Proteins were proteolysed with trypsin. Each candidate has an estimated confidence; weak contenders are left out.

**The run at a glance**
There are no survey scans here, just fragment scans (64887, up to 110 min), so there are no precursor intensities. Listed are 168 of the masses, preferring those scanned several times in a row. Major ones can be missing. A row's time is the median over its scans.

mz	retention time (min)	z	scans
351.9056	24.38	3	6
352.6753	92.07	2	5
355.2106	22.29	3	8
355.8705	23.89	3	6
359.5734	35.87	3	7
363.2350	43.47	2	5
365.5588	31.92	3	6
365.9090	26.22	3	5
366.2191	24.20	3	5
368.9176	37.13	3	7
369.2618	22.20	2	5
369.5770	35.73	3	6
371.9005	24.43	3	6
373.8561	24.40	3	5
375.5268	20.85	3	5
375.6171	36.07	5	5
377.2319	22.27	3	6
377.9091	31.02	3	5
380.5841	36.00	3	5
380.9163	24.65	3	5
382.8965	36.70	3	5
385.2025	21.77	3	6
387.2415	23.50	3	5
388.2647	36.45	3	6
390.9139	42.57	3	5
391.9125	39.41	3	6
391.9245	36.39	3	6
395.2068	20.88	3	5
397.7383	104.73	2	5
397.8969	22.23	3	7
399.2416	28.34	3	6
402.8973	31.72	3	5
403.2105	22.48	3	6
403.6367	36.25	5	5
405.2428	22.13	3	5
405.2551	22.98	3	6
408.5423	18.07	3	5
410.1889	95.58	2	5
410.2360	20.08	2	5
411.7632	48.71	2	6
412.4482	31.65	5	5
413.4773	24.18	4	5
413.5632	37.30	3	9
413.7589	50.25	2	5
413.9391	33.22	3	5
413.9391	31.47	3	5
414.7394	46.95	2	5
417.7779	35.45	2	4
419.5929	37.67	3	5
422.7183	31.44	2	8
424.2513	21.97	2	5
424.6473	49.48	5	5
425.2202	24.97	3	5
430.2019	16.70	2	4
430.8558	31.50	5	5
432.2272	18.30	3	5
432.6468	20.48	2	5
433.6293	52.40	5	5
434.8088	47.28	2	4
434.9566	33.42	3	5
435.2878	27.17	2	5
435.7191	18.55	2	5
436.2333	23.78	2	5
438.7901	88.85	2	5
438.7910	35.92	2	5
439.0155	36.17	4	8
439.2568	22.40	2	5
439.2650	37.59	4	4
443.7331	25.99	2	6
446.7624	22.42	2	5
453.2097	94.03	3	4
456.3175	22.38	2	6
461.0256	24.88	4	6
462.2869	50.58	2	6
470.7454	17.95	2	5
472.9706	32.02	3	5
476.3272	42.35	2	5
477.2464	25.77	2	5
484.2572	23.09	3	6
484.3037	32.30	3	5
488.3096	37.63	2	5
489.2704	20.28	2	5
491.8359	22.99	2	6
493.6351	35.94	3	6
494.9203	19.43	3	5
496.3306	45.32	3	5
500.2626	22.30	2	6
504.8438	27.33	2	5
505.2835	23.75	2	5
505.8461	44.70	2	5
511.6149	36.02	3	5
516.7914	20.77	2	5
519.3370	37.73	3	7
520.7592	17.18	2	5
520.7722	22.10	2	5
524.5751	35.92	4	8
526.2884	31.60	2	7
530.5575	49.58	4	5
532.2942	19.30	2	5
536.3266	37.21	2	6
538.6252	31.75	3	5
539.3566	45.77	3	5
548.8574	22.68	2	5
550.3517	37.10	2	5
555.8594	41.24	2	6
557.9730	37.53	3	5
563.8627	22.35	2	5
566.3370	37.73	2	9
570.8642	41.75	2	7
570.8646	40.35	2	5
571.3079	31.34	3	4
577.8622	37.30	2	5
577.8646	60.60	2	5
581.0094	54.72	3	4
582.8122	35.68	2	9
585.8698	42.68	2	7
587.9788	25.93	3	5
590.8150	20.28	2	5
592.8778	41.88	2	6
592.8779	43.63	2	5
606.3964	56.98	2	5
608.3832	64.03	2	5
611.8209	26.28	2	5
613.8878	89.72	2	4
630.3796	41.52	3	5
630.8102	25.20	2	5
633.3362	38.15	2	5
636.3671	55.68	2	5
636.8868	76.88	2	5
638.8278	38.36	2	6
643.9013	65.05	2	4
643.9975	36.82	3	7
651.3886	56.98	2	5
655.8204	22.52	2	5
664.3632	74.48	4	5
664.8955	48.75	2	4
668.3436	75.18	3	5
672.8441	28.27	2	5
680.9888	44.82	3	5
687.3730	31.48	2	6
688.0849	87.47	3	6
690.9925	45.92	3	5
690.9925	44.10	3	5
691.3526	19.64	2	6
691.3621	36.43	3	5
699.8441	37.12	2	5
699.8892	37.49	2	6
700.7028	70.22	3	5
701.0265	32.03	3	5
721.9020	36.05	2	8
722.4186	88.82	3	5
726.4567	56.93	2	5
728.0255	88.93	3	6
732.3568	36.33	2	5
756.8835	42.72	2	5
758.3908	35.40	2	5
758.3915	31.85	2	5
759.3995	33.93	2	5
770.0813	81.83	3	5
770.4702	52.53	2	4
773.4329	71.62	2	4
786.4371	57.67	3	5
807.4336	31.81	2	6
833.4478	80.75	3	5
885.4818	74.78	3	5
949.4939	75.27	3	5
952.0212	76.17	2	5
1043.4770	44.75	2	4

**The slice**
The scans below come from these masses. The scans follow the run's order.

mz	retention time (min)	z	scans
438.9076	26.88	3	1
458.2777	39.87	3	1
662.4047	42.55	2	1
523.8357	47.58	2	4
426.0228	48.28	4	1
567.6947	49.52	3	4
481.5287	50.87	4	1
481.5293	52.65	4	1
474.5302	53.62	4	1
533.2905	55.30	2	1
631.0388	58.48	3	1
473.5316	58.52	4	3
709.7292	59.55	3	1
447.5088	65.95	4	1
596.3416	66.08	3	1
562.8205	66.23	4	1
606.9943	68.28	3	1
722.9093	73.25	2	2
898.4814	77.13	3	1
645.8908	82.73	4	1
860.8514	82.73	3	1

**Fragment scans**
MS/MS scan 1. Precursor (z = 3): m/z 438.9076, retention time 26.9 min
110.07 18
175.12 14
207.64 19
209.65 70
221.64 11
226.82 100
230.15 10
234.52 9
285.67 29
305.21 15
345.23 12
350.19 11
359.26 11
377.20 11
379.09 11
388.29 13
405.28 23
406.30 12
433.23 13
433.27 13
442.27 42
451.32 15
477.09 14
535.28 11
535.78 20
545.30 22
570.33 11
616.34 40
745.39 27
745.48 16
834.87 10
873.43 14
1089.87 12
Matched peaks: y1 175.12, y3 345.23, y5 545.30, y6 616.34, y7 745.39, y8 873.43, b1 442.27, b1++ 221.64, b2 570.33, b2++ 285.67, b3++ 350.19, b4-NH3++ 377.20, parent-NH3+++ 433.23, imm(H) 110.07, cleaved tag 305.21
Top hit: (tmtpro)-HQEAAEGLR
Posterior probability: 99%
Other possibilities: none close

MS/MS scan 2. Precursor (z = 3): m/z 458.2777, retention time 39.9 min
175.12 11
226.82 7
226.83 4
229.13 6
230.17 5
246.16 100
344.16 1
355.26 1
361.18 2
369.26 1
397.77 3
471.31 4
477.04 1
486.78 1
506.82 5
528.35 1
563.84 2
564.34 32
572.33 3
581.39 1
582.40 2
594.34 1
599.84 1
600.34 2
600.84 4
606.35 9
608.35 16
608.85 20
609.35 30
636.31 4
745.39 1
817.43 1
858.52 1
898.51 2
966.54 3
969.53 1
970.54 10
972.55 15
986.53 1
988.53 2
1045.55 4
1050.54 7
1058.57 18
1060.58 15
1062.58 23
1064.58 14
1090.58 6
Matched peaks: y1 175.12, y2 246.16, y3 361.18, y6 636.31, b1++ 369.26, b2++ 397.77, b3++ 471.31, b4++ 506.82, b5++ 564.34, y2-NH3 229.13, y3-NH3 344.16
Top hit: (tmtpro)-K(tmtpro)GFADAR
Posterior probability: 99%
Other possibilities: none close

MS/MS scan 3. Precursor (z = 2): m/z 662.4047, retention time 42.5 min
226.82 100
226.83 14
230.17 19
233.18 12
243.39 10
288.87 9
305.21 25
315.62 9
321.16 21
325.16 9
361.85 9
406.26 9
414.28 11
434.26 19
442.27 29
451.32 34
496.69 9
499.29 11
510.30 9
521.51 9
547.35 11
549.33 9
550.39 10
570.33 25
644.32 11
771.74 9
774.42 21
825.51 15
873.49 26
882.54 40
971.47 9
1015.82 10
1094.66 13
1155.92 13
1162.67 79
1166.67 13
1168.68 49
Matched peaks: y1 451.32, y2 550.39, y5 825.51, y6 882.54, b1 442.27, b2 499.29, b3 570.33, b5 774.42, b6 873.49, a1 414.28, cleaved tag 305.21
Top hit: (tmtpro)-HGAGFVK(tmtpro)
Posterior probability: 98%
Other possibilities: none close

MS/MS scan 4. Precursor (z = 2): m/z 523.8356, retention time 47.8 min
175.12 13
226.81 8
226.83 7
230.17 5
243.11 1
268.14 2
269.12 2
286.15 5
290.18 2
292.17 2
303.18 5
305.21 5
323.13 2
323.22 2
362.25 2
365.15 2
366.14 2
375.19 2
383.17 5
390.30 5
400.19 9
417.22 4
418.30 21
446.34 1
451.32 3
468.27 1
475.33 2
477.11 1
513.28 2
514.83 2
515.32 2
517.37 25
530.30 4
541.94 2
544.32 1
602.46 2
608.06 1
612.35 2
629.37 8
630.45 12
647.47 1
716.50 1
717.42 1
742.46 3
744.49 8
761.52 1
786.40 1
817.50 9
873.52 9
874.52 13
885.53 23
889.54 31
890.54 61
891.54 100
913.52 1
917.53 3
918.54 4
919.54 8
Matched peaks: y1 175.12, y2 303.18, y6 629.37, b1 418.30, b5 744.49, y2-NH3 286.15, y6-NH3 612.35, a1 390.30, a5 716.50, parent-H2O++ 514.83, cleaved tag 305.21
Top hit: (tmtpro)-LGGIVQR
Posterior probability: 75%
Other possibilities: none close

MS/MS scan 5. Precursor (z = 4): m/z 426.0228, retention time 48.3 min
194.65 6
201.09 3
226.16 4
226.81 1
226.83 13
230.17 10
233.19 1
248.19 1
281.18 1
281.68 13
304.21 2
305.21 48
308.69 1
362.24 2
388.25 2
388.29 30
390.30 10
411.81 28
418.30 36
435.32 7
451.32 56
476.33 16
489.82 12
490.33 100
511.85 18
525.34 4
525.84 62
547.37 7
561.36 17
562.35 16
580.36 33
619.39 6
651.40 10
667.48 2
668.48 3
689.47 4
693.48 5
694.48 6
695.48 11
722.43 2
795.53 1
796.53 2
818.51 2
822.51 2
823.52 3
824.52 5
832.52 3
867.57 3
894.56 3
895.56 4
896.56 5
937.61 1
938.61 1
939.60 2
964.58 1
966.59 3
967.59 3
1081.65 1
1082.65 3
Matched peaks: y1 451.32, y1++ 226.16, y2 580.36, y3 651.40, y4 722.43, b1 418.30, b3++ 490.33, b4++ 525.84, b5++ 561.36, y2-H2O 562.35, y2-H2O++ 281.68, a1 390.30, int. EA 201.09, cleaved tag 305.21
Top hit: (tmtpro)-LK(tmtpro)EAAEK(tmtpro)
Posterior probability: 98%
Other possibilities: none close

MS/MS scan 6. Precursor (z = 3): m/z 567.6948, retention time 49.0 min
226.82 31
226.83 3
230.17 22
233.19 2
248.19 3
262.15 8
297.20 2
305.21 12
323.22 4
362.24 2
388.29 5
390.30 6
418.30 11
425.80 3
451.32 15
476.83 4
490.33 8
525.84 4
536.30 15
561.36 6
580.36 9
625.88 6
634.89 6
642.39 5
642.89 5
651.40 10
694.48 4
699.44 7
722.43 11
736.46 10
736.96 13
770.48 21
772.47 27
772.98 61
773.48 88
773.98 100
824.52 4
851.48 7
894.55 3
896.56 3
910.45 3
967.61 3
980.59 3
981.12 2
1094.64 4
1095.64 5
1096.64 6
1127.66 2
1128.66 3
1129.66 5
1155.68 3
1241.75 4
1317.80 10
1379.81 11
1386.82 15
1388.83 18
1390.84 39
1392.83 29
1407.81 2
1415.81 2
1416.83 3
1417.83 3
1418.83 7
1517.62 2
Same neutral mass as scan 5, at another charge. The peaks in common include that scan's b1, b3++, b4++, b5++, y1, y2, y3 and y4.
Matched peaks: y1 451.32, y2 580.36, y3 651.40, y4 722.43, y5 851.48, y6++ 642.39, b1 418.30, b2++ 425.80, b3++ 490.33, b4++ 525.84, b5++ 561.36, b6++ 625.88, a1 390.30, cleaved tag 305.21, y6++ isotope 642.89
Top hit: (tmtpro)-LK(tmtpro)EAAEK(tmtpro)
Posterior probability: 90%
Other possibilities: none close

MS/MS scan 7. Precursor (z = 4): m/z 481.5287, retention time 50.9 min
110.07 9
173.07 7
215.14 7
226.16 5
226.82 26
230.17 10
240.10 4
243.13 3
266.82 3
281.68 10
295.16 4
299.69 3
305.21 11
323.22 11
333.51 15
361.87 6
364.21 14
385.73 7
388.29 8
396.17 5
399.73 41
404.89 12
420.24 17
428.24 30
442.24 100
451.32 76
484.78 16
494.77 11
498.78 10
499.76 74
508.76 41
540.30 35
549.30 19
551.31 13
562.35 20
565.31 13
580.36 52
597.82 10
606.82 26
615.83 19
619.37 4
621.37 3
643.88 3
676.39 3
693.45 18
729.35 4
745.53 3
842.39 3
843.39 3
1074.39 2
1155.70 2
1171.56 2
Matched peaks: y1 451.32, y1++ 226.16, y2 580.36, y3 693.45, b2++ 299.69, b3++ 364.21, b4++ 399.73, b4+++ 266.82, b5++ 508.76, b6++ 565.31, b7++ 615.83, y2-H2O 562.35, y2-H2O++ 281.68, b5-H2O++ 499.76, b7-H2O++ 606.82, int. IT 215.14, int. LE 243.13, imm(H) 110.07, cleaved tag 305.21
Top hit: (tmtpro)-RHEAW(diox)ITLEK(tmtpro)
Posterior probability: 90%
Other possibilities: none close

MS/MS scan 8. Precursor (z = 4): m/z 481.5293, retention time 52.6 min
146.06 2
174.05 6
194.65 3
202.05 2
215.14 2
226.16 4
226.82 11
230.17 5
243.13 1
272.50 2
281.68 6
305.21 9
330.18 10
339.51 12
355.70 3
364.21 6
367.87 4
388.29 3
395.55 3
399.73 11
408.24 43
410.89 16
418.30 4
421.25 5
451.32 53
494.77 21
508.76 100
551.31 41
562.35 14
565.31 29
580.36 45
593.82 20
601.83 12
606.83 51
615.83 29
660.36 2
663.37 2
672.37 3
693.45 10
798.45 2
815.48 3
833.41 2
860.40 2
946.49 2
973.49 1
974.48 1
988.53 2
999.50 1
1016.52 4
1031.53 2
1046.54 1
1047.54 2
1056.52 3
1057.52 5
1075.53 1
The same precursor as scan 7, but 2 min later. Recurring here: scan 7's b4++, b5++, b6++, b7++, y1, y1++, y2 and y3.
Matched peaks: y1 451.32, y1++ 226.16, y2 580.36, y3 693.45, y8++ 663.37, b3++ 364.21, b4 798.45, b4++ 399.73, b5 1016.52, b5++ 508.76, b5+++ 339.51, b6++ 565.31, b7++ 615.83, b7+++ 410.89, b8++ 672.37, y2-H2O 562.35, y2-H2O++ 281.68, b3-NH3++ 355.70, b5-NH3 999.50, b7-H2O++ 606.83, a5 988.53, int. IT 215.14, int. LE 243.13, cleaved tag 305.21
Top hit: (tmtpro)-RHEAW(diox)ITLEK(tmtpro)
Posterior probability: 90%
Other possibilities: none close

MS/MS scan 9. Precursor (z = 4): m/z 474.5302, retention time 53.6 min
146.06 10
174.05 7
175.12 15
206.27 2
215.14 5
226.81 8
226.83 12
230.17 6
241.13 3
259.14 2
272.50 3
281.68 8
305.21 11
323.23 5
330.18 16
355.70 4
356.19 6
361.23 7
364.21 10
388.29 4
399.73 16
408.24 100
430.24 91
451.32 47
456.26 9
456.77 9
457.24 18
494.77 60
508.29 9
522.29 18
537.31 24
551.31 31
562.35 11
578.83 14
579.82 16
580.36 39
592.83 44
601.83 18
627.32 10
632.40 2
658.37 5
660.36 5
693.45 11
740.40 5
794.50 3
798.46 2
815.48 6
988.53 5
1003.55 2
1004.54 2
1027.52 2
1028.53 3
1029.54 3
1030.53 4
Compared with scan 7, the neutral mass is about 27.99 Da lighter. Recurring here: scan 7's b3++, b4++, y1, y2 and y3. Shifted by that mass, divided by the ion's charge: that scan's b5++ to 494.77, b6++ to 551.31, b7++ to 601.83.
Matched peaks: y1 451.32, y2 580.36, y3 693.45, y4 794.50, b3++ 364.21, b4 798.46, b4++ 399.73, b5 988.53, b5++ 494.77, b5+++ 330.18, b6++ 551.31, b7++ 601.83, b8++ 658.37, y2-H2O 562.35, y2-H2O++ 281.68, b3-NH3++ 355.70, b7-H2O++ 592.83, int. IT 215.14, cleaved tag 305.21
Top hit: (tmtpro)-RHEAW(kyn)ITLEK(tmtpro)
Posterior probability: 90%
Other possibilities: none close

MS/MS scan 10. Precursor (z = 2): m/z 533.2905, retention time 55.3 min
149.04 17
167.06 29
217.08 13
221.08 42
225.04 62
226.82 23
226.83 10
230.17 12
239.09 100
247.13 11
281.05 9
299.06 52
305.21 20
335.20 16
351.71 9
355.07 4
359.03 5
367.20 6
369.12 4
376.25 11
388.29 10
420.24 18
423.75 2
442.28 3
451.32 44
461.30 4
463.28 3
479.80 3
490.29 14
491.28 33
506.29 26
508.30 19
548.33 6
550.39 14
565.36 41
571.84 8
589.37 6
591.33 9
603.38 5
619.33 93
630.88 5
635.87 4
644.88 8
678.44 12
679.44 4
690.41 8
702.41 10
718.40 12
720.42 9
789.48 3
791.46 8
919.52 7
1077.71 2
Matched peaks: y2 247.13, b1 420.24, b2 491.28, b3 619.33, b4 718.40, a2 463.28, a3 591.33, a4 690.41, cleaved tag 305.21
Top hit: (tmtpro)-DAQVTDL
Posterior probability: 85%
Other possibilities: none close

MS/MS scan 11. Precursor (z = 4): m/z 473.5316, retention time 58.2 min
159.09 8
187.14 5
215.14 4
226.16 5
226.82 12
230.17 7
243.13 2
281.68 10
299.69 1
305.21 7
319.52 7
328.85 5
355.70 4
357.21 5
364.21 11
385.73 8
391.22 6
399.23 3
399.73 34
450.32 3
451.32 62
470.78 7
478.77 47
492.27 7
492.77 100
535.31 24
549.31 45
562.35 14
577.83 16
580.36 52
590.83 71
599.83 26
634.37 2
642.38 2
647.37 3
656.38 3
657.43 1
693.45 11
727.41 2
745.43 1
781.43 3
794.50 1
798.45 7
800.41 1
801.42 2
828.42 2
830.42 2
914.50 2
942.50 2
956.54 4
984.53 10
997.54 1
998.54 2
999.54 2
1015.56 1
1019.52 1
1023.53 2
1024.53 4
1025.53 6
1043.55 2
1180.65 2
Compared with scan 9, this peptide measures about 3.99 Da lighter. Shared peaks include that scan's b3++, b4, b4++, y1, y2, y3 and y4. Moved by the same mass, divided by the ion's charge: that scan's b5 to 984.53, b5++ to 492.77, b5+++ to 328.85, b6++ to 549.31, b7++ to 599.83.
Matched peaks: y1 451.32, y1++ 226.16, y2 580.36, y3 693.45, y4 794.50, y8++ 647.37, b2++ 299.69, b3 727.41, b3++ 364.21, b4 798.45, b4++ 399.73, b5 984.53, b5++ 492.77, b5+++ 328.85, b6++ 549.31, b7++ 599.83, b8++ 656.38, y2-H2O 562.35, y2-H2O++ 281.68, b3-NH3++ 355.70, b4-NH3 781.43, b4-NH3++ 391.22, b7-H2O 1180.65, b7-H2O++ 590.83, a5 956.54, int. IT-CO 187.14, int. IT 215.14, int. LE 243.13, imm(W) 159.09, cleaved tag 305.21
Top hit: (tmtpro)-RHEAWITLEK(tmtpro)
Posterior probability: 99%
Other possibilities: none close

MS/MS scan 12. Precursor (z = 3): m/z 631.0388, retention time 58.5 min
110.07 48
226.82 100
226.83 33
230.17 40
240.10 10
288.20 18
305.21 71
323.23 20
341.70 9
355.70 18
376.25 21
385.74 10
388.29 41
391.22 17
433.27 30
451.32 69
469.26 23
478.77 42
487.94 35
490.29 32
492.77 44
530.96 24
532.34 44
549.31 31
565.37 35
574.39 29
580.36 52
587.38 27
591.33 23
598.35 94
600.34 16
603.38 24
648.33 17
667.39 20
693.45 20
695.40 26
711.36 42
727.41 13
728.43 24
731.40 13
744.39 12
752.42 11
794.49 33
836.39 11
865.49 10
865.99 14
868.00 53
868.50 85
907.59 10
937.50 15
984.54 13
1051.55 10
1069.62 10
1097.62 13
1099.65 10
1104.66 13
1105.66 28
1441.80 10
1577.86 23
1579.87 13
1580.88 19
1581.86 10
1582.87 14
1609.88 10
Same neutral mass as scan 11, in a different charge state and at about the same time. Recurring here: scan 11's b3, b5, b5++, b6++, y1, y2, y3 and y4.
Matched peaks: y1 451.32, y2 580.36, y3 693.45, y4 794.49, b3 727.41, b5 984.54, b5++ 492.77, b6 1097.62, b6++ 549.31, b3-NH3++ 355.70, b4-NH3++ 391.22, a6 1069.62, imm(H) 110.07, cleaved tag 305.21
Top hit: (tmtpro)-RHEAWITLEK(tmtpro)
Posterior probability: 99%
Other possibilities: none close

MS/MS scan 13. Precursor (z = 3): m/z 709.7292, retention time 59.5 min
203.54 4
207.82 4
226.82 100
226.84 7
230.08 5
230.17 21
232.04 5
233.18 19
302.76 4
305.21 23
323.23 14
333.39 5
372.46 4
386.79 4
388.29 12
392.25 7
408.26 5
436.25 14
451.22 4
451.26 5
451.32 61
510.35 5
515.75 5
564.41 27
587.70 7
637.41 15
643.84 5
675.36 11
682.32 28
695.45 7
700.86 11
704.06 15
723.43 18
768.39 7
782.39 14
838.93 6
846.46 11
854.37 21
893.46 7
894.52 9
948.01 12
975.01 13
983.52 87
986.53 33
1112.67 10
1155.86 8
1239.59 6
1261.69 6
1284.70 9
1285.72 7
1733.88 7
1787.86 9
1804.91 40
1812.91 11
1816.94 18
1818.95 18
Matched peaks: y1 451.32, y2 564.41, y5++ 637.41, y7++ 723.43, y9++ 846.46, b1 436.25, b3 682.32, b5 854.37, b6++ 643.84, b7++ 700.86, b8++ 782.39, b9++ 838.93, a1 408.26, parent-NH3+++ 704.06, cleaved tag 305.21
Top hit: (tmtpro)-MMDGDK(tmtpro)NYIK(tmtpro)
Posterior probability: 99%
Other possibilities: none close

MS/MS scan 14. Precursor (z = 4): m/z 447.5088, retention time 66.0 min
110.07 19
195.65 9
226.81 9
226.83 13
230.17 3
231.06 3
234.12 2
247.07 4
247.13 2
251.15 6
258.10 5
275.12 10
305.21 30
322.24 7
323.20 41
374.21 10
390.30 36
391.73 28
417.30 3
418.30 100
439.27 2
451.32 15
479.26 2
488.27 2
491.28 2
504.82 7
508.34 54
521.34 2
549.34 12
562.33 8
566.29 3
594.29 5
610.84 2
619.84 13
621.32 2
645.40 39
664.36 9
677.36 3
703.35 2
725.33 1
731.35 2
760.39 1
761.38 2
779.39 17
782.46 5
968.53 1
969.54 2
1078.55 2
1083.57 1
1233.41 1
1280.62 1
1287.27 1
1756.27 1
Matched peaks: y1 451.32, y2 508.34, y3 645.40, y3++ 323.20, y4 782.46, y4++ 391.73, y6++ 504.82, y7++ 562.33, y8++ 619.84, b1 418.30, b2 549.34, b3 664.36, b4 779.39, y8-H2O++ 610.84, b4-H2O 761.38, a1 390.30, a2 521.34, int. DD 231.06, int. MD 247.07, int. HH-CO 247.13, int. IH 251.15, int. HH 275.12, int. DLIH 479.26, imm(H) 110.07, cleaved tag 305.21
Top hit: (tmtpro)-IMDDLIHHGK(tmtpro)
Posterior probability: 99%
Other possibilities: none close

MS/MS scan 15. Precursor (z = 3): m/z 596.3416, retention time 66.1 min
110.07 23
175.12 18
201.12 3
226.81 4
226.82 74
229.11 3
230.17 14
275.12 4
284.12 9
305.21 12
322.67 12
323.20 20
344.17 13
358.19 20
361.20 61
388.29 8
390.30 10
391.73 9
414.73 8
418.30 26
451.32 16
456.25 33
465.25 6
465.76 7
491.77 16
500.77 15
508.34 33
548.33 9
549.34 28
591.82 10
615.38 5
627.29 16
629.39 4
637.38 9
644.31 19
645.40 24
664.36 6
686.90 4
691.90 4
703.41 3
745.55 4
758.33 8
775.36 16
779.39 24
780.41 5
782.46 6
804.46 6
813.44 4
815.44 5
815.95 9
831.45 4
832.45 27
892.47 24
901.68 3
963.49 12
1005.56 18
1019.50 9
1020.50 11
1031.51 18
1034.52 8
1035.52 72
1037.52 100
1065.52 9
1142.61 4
The same neutral mass as scan 14, in a different charge state and at about the same time. Recurring here: that scan's b3, b4, y1, y2, y3, y3++, y4 and y4++.
Matched peaks: y1 451.32, y2 508.34, y3 645.40, y3++ 323.20, y4 782.46, y4++ 391.73, b1 418.30, b2 549.34, b3 664.36, b4 779.39, b5 892.47, b6 1005.56, b7 1142.61, a1 390.30, imm(H) 110.07, cleaved tag 305.21
Top hit: (tmtpro)-IMDDLIHHGK(tmtpro)
Posterior probability: 99%
Other possibilities: none close

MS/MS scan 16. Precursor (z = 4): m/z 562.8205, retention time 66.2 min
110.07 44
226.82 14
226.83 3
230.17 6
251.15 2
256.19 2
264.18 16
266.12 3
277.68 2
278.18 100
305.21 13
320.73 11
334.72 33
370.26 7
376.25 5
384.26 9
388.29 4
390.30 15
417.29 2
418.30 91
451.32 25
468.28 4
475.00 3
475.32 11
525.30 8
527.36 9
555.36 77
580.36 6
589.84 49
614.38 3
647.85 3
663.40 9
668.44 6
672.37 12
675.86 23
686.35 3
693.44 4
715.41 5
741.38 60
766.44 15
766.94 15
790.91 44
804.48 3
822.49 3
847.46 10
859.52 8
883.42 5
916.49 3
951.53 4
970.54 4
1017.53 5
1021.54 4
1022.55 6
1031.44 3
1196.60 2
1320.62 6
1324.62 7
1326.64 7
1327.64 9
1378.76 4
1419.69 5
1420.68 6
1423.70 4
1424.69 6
Matched peaks: y1 451.32, y2 580.36, y3 693.44, y4 822.49, y5 951.53, y7++ 589.84, y9++ 675.86, y10++ 741.38, y11++ 790.91, y12++ 847.46, b1 418.30, b2 555.36, b2++ 278.18, b3 668.44, b3++ 334.72, b4++ 384.26, y4-H2O 804.48, a1 390.30, a2 527.36, int. HL 251.15, imm(H) 110.07, cleaved tag 305.21
Top hit: (tmtpro)-IHLVMGDAREELEK(tmtpro)
Posterior probability: 99%
Other possibilities: none close

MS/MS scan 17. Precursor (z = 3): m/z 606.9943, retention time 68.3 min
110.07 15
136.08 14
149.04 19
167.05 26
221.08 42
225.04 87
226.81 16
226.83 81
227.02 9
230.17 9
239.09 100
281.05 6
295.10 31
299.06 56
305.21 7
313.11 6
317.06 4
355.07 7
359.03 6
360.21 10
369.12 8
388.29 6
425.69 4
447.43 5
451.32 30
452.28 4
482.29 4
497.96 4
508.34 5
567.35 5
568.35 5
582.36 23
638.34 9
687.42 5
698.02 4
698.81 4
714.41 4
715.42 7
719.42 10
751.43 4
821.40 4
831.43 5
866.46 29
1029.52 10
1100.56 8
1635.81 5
Matched peaks: y1 451.32, y2 582.36, y3 719.42, y3++ 360.21, b1 452.28, b3 638.34, b4 751.43, b5 866.46, b6 1029.52, b7 1100.56, imm(H) 110.07, imm(Y) 136.08, cleaved tag 305.21
Top hit: (tmtpro)-FGELDYAHMK(tmtpro)
Posterior probability: 99%
Other possibilities: none close

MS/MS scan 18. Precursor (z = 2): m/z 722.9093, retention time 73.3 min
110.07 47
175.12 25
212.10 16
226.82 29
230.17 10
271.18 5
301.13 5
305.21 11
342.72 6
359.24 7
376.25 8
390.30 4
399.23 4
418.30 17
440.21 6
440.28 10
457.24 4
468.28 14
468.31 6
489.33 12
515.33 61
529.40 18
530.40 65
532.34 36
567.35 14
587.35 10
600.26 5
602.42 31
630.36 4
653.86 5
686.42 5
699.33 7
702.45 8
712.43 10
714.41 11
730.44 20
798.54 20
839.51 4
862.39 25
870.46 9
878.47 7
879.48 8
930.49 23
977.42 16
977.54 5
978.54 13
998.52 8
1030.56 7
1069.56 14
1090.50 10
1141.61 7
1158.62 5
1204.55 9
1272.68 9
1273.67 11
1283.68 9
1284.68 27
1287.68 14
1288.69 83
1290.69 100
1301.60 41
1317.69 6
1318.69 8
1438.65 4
Matched peaks: y1 175.12, y4 515.33, y5 630.36, y7 878.47, y8 977.54, b1 468.28, b2 567.35, b3 714.41, b5 930.49, y2-NH3 271.18, y3-NH3 399.23, a1 440.28, a3 686.42, cleaved tag 305.21, y7 isotope 879.48
Top hit: (tmtpro)-YVFTDVQLR
Posterior probability: 99%
Other possibilities: none close
Another precursor seems to contribute: (tmtpro)-LNPTHPNIDYVMYMR (3+), giving b2 532.34, y4 600.26, y5 699.33, b4 730.44, y6 862.39, y7 977.42, y8 1090.50, y9 1204.55, y10 1301.60, y11 1438.65

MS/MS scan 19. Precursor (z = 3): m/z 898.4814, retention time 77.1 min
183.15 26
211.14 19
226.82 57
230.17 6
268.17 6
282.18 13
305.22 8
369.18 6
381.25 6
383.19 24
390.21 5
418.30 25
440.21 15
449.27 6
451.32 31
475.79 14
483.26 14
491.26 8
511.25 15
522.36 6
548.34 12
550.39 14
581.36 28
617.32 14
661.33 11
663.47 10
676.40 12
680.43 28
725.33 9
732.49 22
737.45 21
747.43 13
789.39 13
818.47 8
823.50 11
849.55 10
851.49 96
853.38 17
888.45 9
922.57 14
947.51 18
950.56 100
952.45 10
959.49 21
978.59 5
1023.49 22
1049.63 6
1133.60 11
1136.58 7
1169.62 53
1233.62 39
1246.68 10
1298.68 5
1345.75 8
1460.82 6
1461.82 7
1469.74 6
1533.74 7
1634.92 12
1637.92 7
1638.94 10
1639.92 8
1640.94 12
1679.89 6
Matched peaks: y3 390.21, y4 491.26, y6 725.33, y7 853.38, y8 952.45, y9 1023.49, y10 1136.58, y11 1233.62, y11++ 617.32, y15 1533.74, b1 418.30, b2 581.36, b3 680.43, b4 737.45, b5 851.49, b6 950.56, b12 1460.82, y6-CH4SO 661.33, y7-CH4SO 789.39, y8-CH4SO 888.45, y9-CH4SO 959.49, y11-CH4SO 1169.62, y15-CH4SO 1469.74, a5 823.50, a6 922.57, int. PI-CO 183.15, int. PI 211.14, int. PIG 268.17, int. API 282.18, int. PIAV 381.25, int. PIGD 383.19, int. PIGDG 440.21, int. PIGDGA 511.25, cleaved tag 305.22, b12 isotope 1461.82
Top hit: (tmtpro)-IYVGNVPIGDGAPIAVQSM(ox)TNTR
Posterior probability: 99%
Other possibilities: none close
Another precursor seems to contribute: (tmtpro)-GSVQAAEWLVK(tmtpro) (2+), giving b2 449.27, y1 451.32, b3 548.34, y2 550.39, y3 663.47, b4 676.40, b5 747.43, b6 818.47, y4 849.55, b7 947.51, y5 978.59, y6 1049.63, b8 1133.60, b9 1246.68, b10 1345.75

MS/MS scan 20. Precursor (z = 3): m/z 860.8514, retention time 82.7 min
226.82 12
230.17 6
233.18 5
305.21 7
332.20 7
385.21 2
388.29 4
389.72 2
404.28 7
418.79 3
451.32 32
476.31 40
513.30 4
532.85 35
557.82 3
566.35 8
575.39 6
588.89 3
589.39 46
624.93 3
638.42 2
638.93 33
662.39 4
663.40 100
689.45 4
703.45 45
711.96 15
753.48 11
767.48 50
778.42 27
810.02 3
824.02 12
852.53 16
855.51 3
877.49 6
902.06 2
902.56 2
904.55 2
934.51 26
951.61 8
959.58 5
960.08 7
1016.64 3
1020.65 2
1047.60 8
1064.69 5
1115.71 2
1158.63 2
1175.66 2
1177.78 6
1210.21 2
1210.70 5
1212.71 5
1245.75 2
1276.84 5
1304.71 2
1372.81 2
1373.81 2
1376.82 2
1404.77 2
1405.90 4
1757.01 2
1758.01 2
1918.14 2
Matched peaks: y1 451.32, y2 566.35, y3 663.40, y3++ 332.20, y4 778.42, y4++ 389.72, y5 877.49, y6 934.51, y7 1047.60, y8 1175.66, y9 1304.71, b1 404.28, b2++ 418.79, b3 951.61, b3++ 476.31, b4 1064.69, b4++ 532.85, b5 1177.78, b5++ 589.39, b6 1276.84, b6++ 638.93, b7 1405.90, b7++ 703.45, b8++ 767.48, b9++ 824.02, b10++ 852.53, b11++ 902.06, b12 1918.14, b12++ 959.58, y8-NH3 1158.63, int. LGVD 385.21, cleaved tag 305.21, b11++ isotope 902.56, b12++ isotope 960.08
Top hit: (tmtpro)-VK(tmtpro)DIIVEQLGVDPDK(tmtpro)
Posterior probability: 99%
Other possibilities: none close

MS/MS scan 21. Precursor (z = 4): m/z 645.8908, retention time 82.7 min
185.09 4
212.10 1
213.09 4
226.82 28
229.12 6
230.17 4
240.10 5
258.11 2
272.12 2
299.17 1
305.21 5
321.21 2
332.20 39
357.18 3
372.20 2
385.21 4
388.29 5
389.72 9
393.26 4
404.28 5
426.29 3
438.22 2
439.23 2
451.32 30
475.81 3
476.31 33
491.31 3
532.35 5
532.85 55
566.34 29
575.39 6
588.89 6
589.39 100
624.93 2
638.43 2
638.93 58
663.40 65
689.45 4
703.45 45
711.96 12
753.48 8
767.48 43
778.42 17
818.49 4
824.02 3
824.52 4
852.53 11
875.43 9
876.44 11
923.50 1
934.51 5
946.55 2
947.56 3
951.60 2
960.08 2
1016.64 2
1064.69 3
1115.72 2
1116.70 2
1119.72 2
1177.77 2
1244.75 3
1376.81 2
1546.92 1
Same neutral mass as scan 20, at another charge and at about the same time. The peaks in common include that scan's b10++, y1, y2, y3, y3++, y4, y4++ and y6.
Matched peaks: y1 451.32, y2 566.34, y3 663.40, y3++ 332.20, y4 778.42, y4++ 389.72, y6 934.51, b1 404.28, b3 951.60, b3++ 476.31, b4 1064.69, b4++ 532.85, b5 1177.77, b5++ 589.39, b6++ 638.93, b7++ 703.45, b8++ 767.48, b9++ 824.02, b10++ 852.53, int. DP-CO 185.09, int. DP 213.09, int. DI 229.12, int. EQ-H2O 240.10, int. EQ 258.11, int. GVD 272.12, int. QLG 299.17, int. VEQ 357.18, int. LGVD 385.21, cleaved tag 305.21, b9++ isotope 824.52
Top hit: (tmtpro)-VK(tmtpro)DIIVEQLGVDPDK(tmtpro)
Posterior probability: 99%
Other possibilities: none close

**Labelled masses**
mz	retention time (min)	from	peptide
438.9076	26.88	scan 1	(tmtpro)-HQEAAEGLR
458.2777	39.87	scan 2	(tmtpro)-K(tmtpro)GFADAR
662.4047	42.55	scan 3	(tmtpro)-HGAGFVK(tmtpro)
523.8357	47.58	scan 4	(tmtpro)-LGGIVQR (uncertain)
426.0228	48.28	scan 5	(tmtpro)-LK(tmtpro)EAAEK(tmtpro)
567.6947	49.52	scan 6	(tmtpro)-LK(tmtpro)EAAEK(tmtpro)
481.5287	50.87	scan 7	(tmtpro)-RHEAW(diox)ITLEK(tmtpro)
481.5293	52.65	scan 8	(tmtpro)-RHEAW(diox)ITLEK(tmtpro)
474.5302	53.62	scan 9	(tmtpro)-RHEAW(kyn)ITLEK(tmtpro)
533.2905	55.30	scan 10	(tmtpro)-DAQVTDL
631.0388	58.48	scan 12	(tmtpro)-RHEAWITLEK(tmtpro)
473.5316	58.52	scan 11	(tmtpro)-RHEAWITLEK(tmtpro)
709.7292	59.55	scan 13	(tmtpro)-MMDGDK(tmtpro)NYIK(tmtpro)
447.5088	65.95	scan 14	(tmtpro)-IMDDLIHHGK(tmtpro)
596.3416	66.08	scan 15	(tmtpro)-IMDDLIHHGK(tmtpro)
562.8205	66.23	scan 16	(tmtpro)-IHLVMGDAREELEK(tmtpro)
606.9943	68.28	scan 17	(tmtpro)-FGELDYAHMK(tmtpro)
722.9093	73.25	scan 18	(tmtpro)-YVFTDVQLR
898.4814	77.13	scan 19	(tmtpro)-IYVGNVPIGDGAPIAVQSM(ox)TNTR
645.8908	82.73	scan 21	(tmtpro)-VK(tmtpro)DIIVEQLGVDPDK(tmtpro)
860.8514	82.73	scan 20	(tmtpro)-VK(tmtpro)DIIVEQLGVDPDK(tmtpro)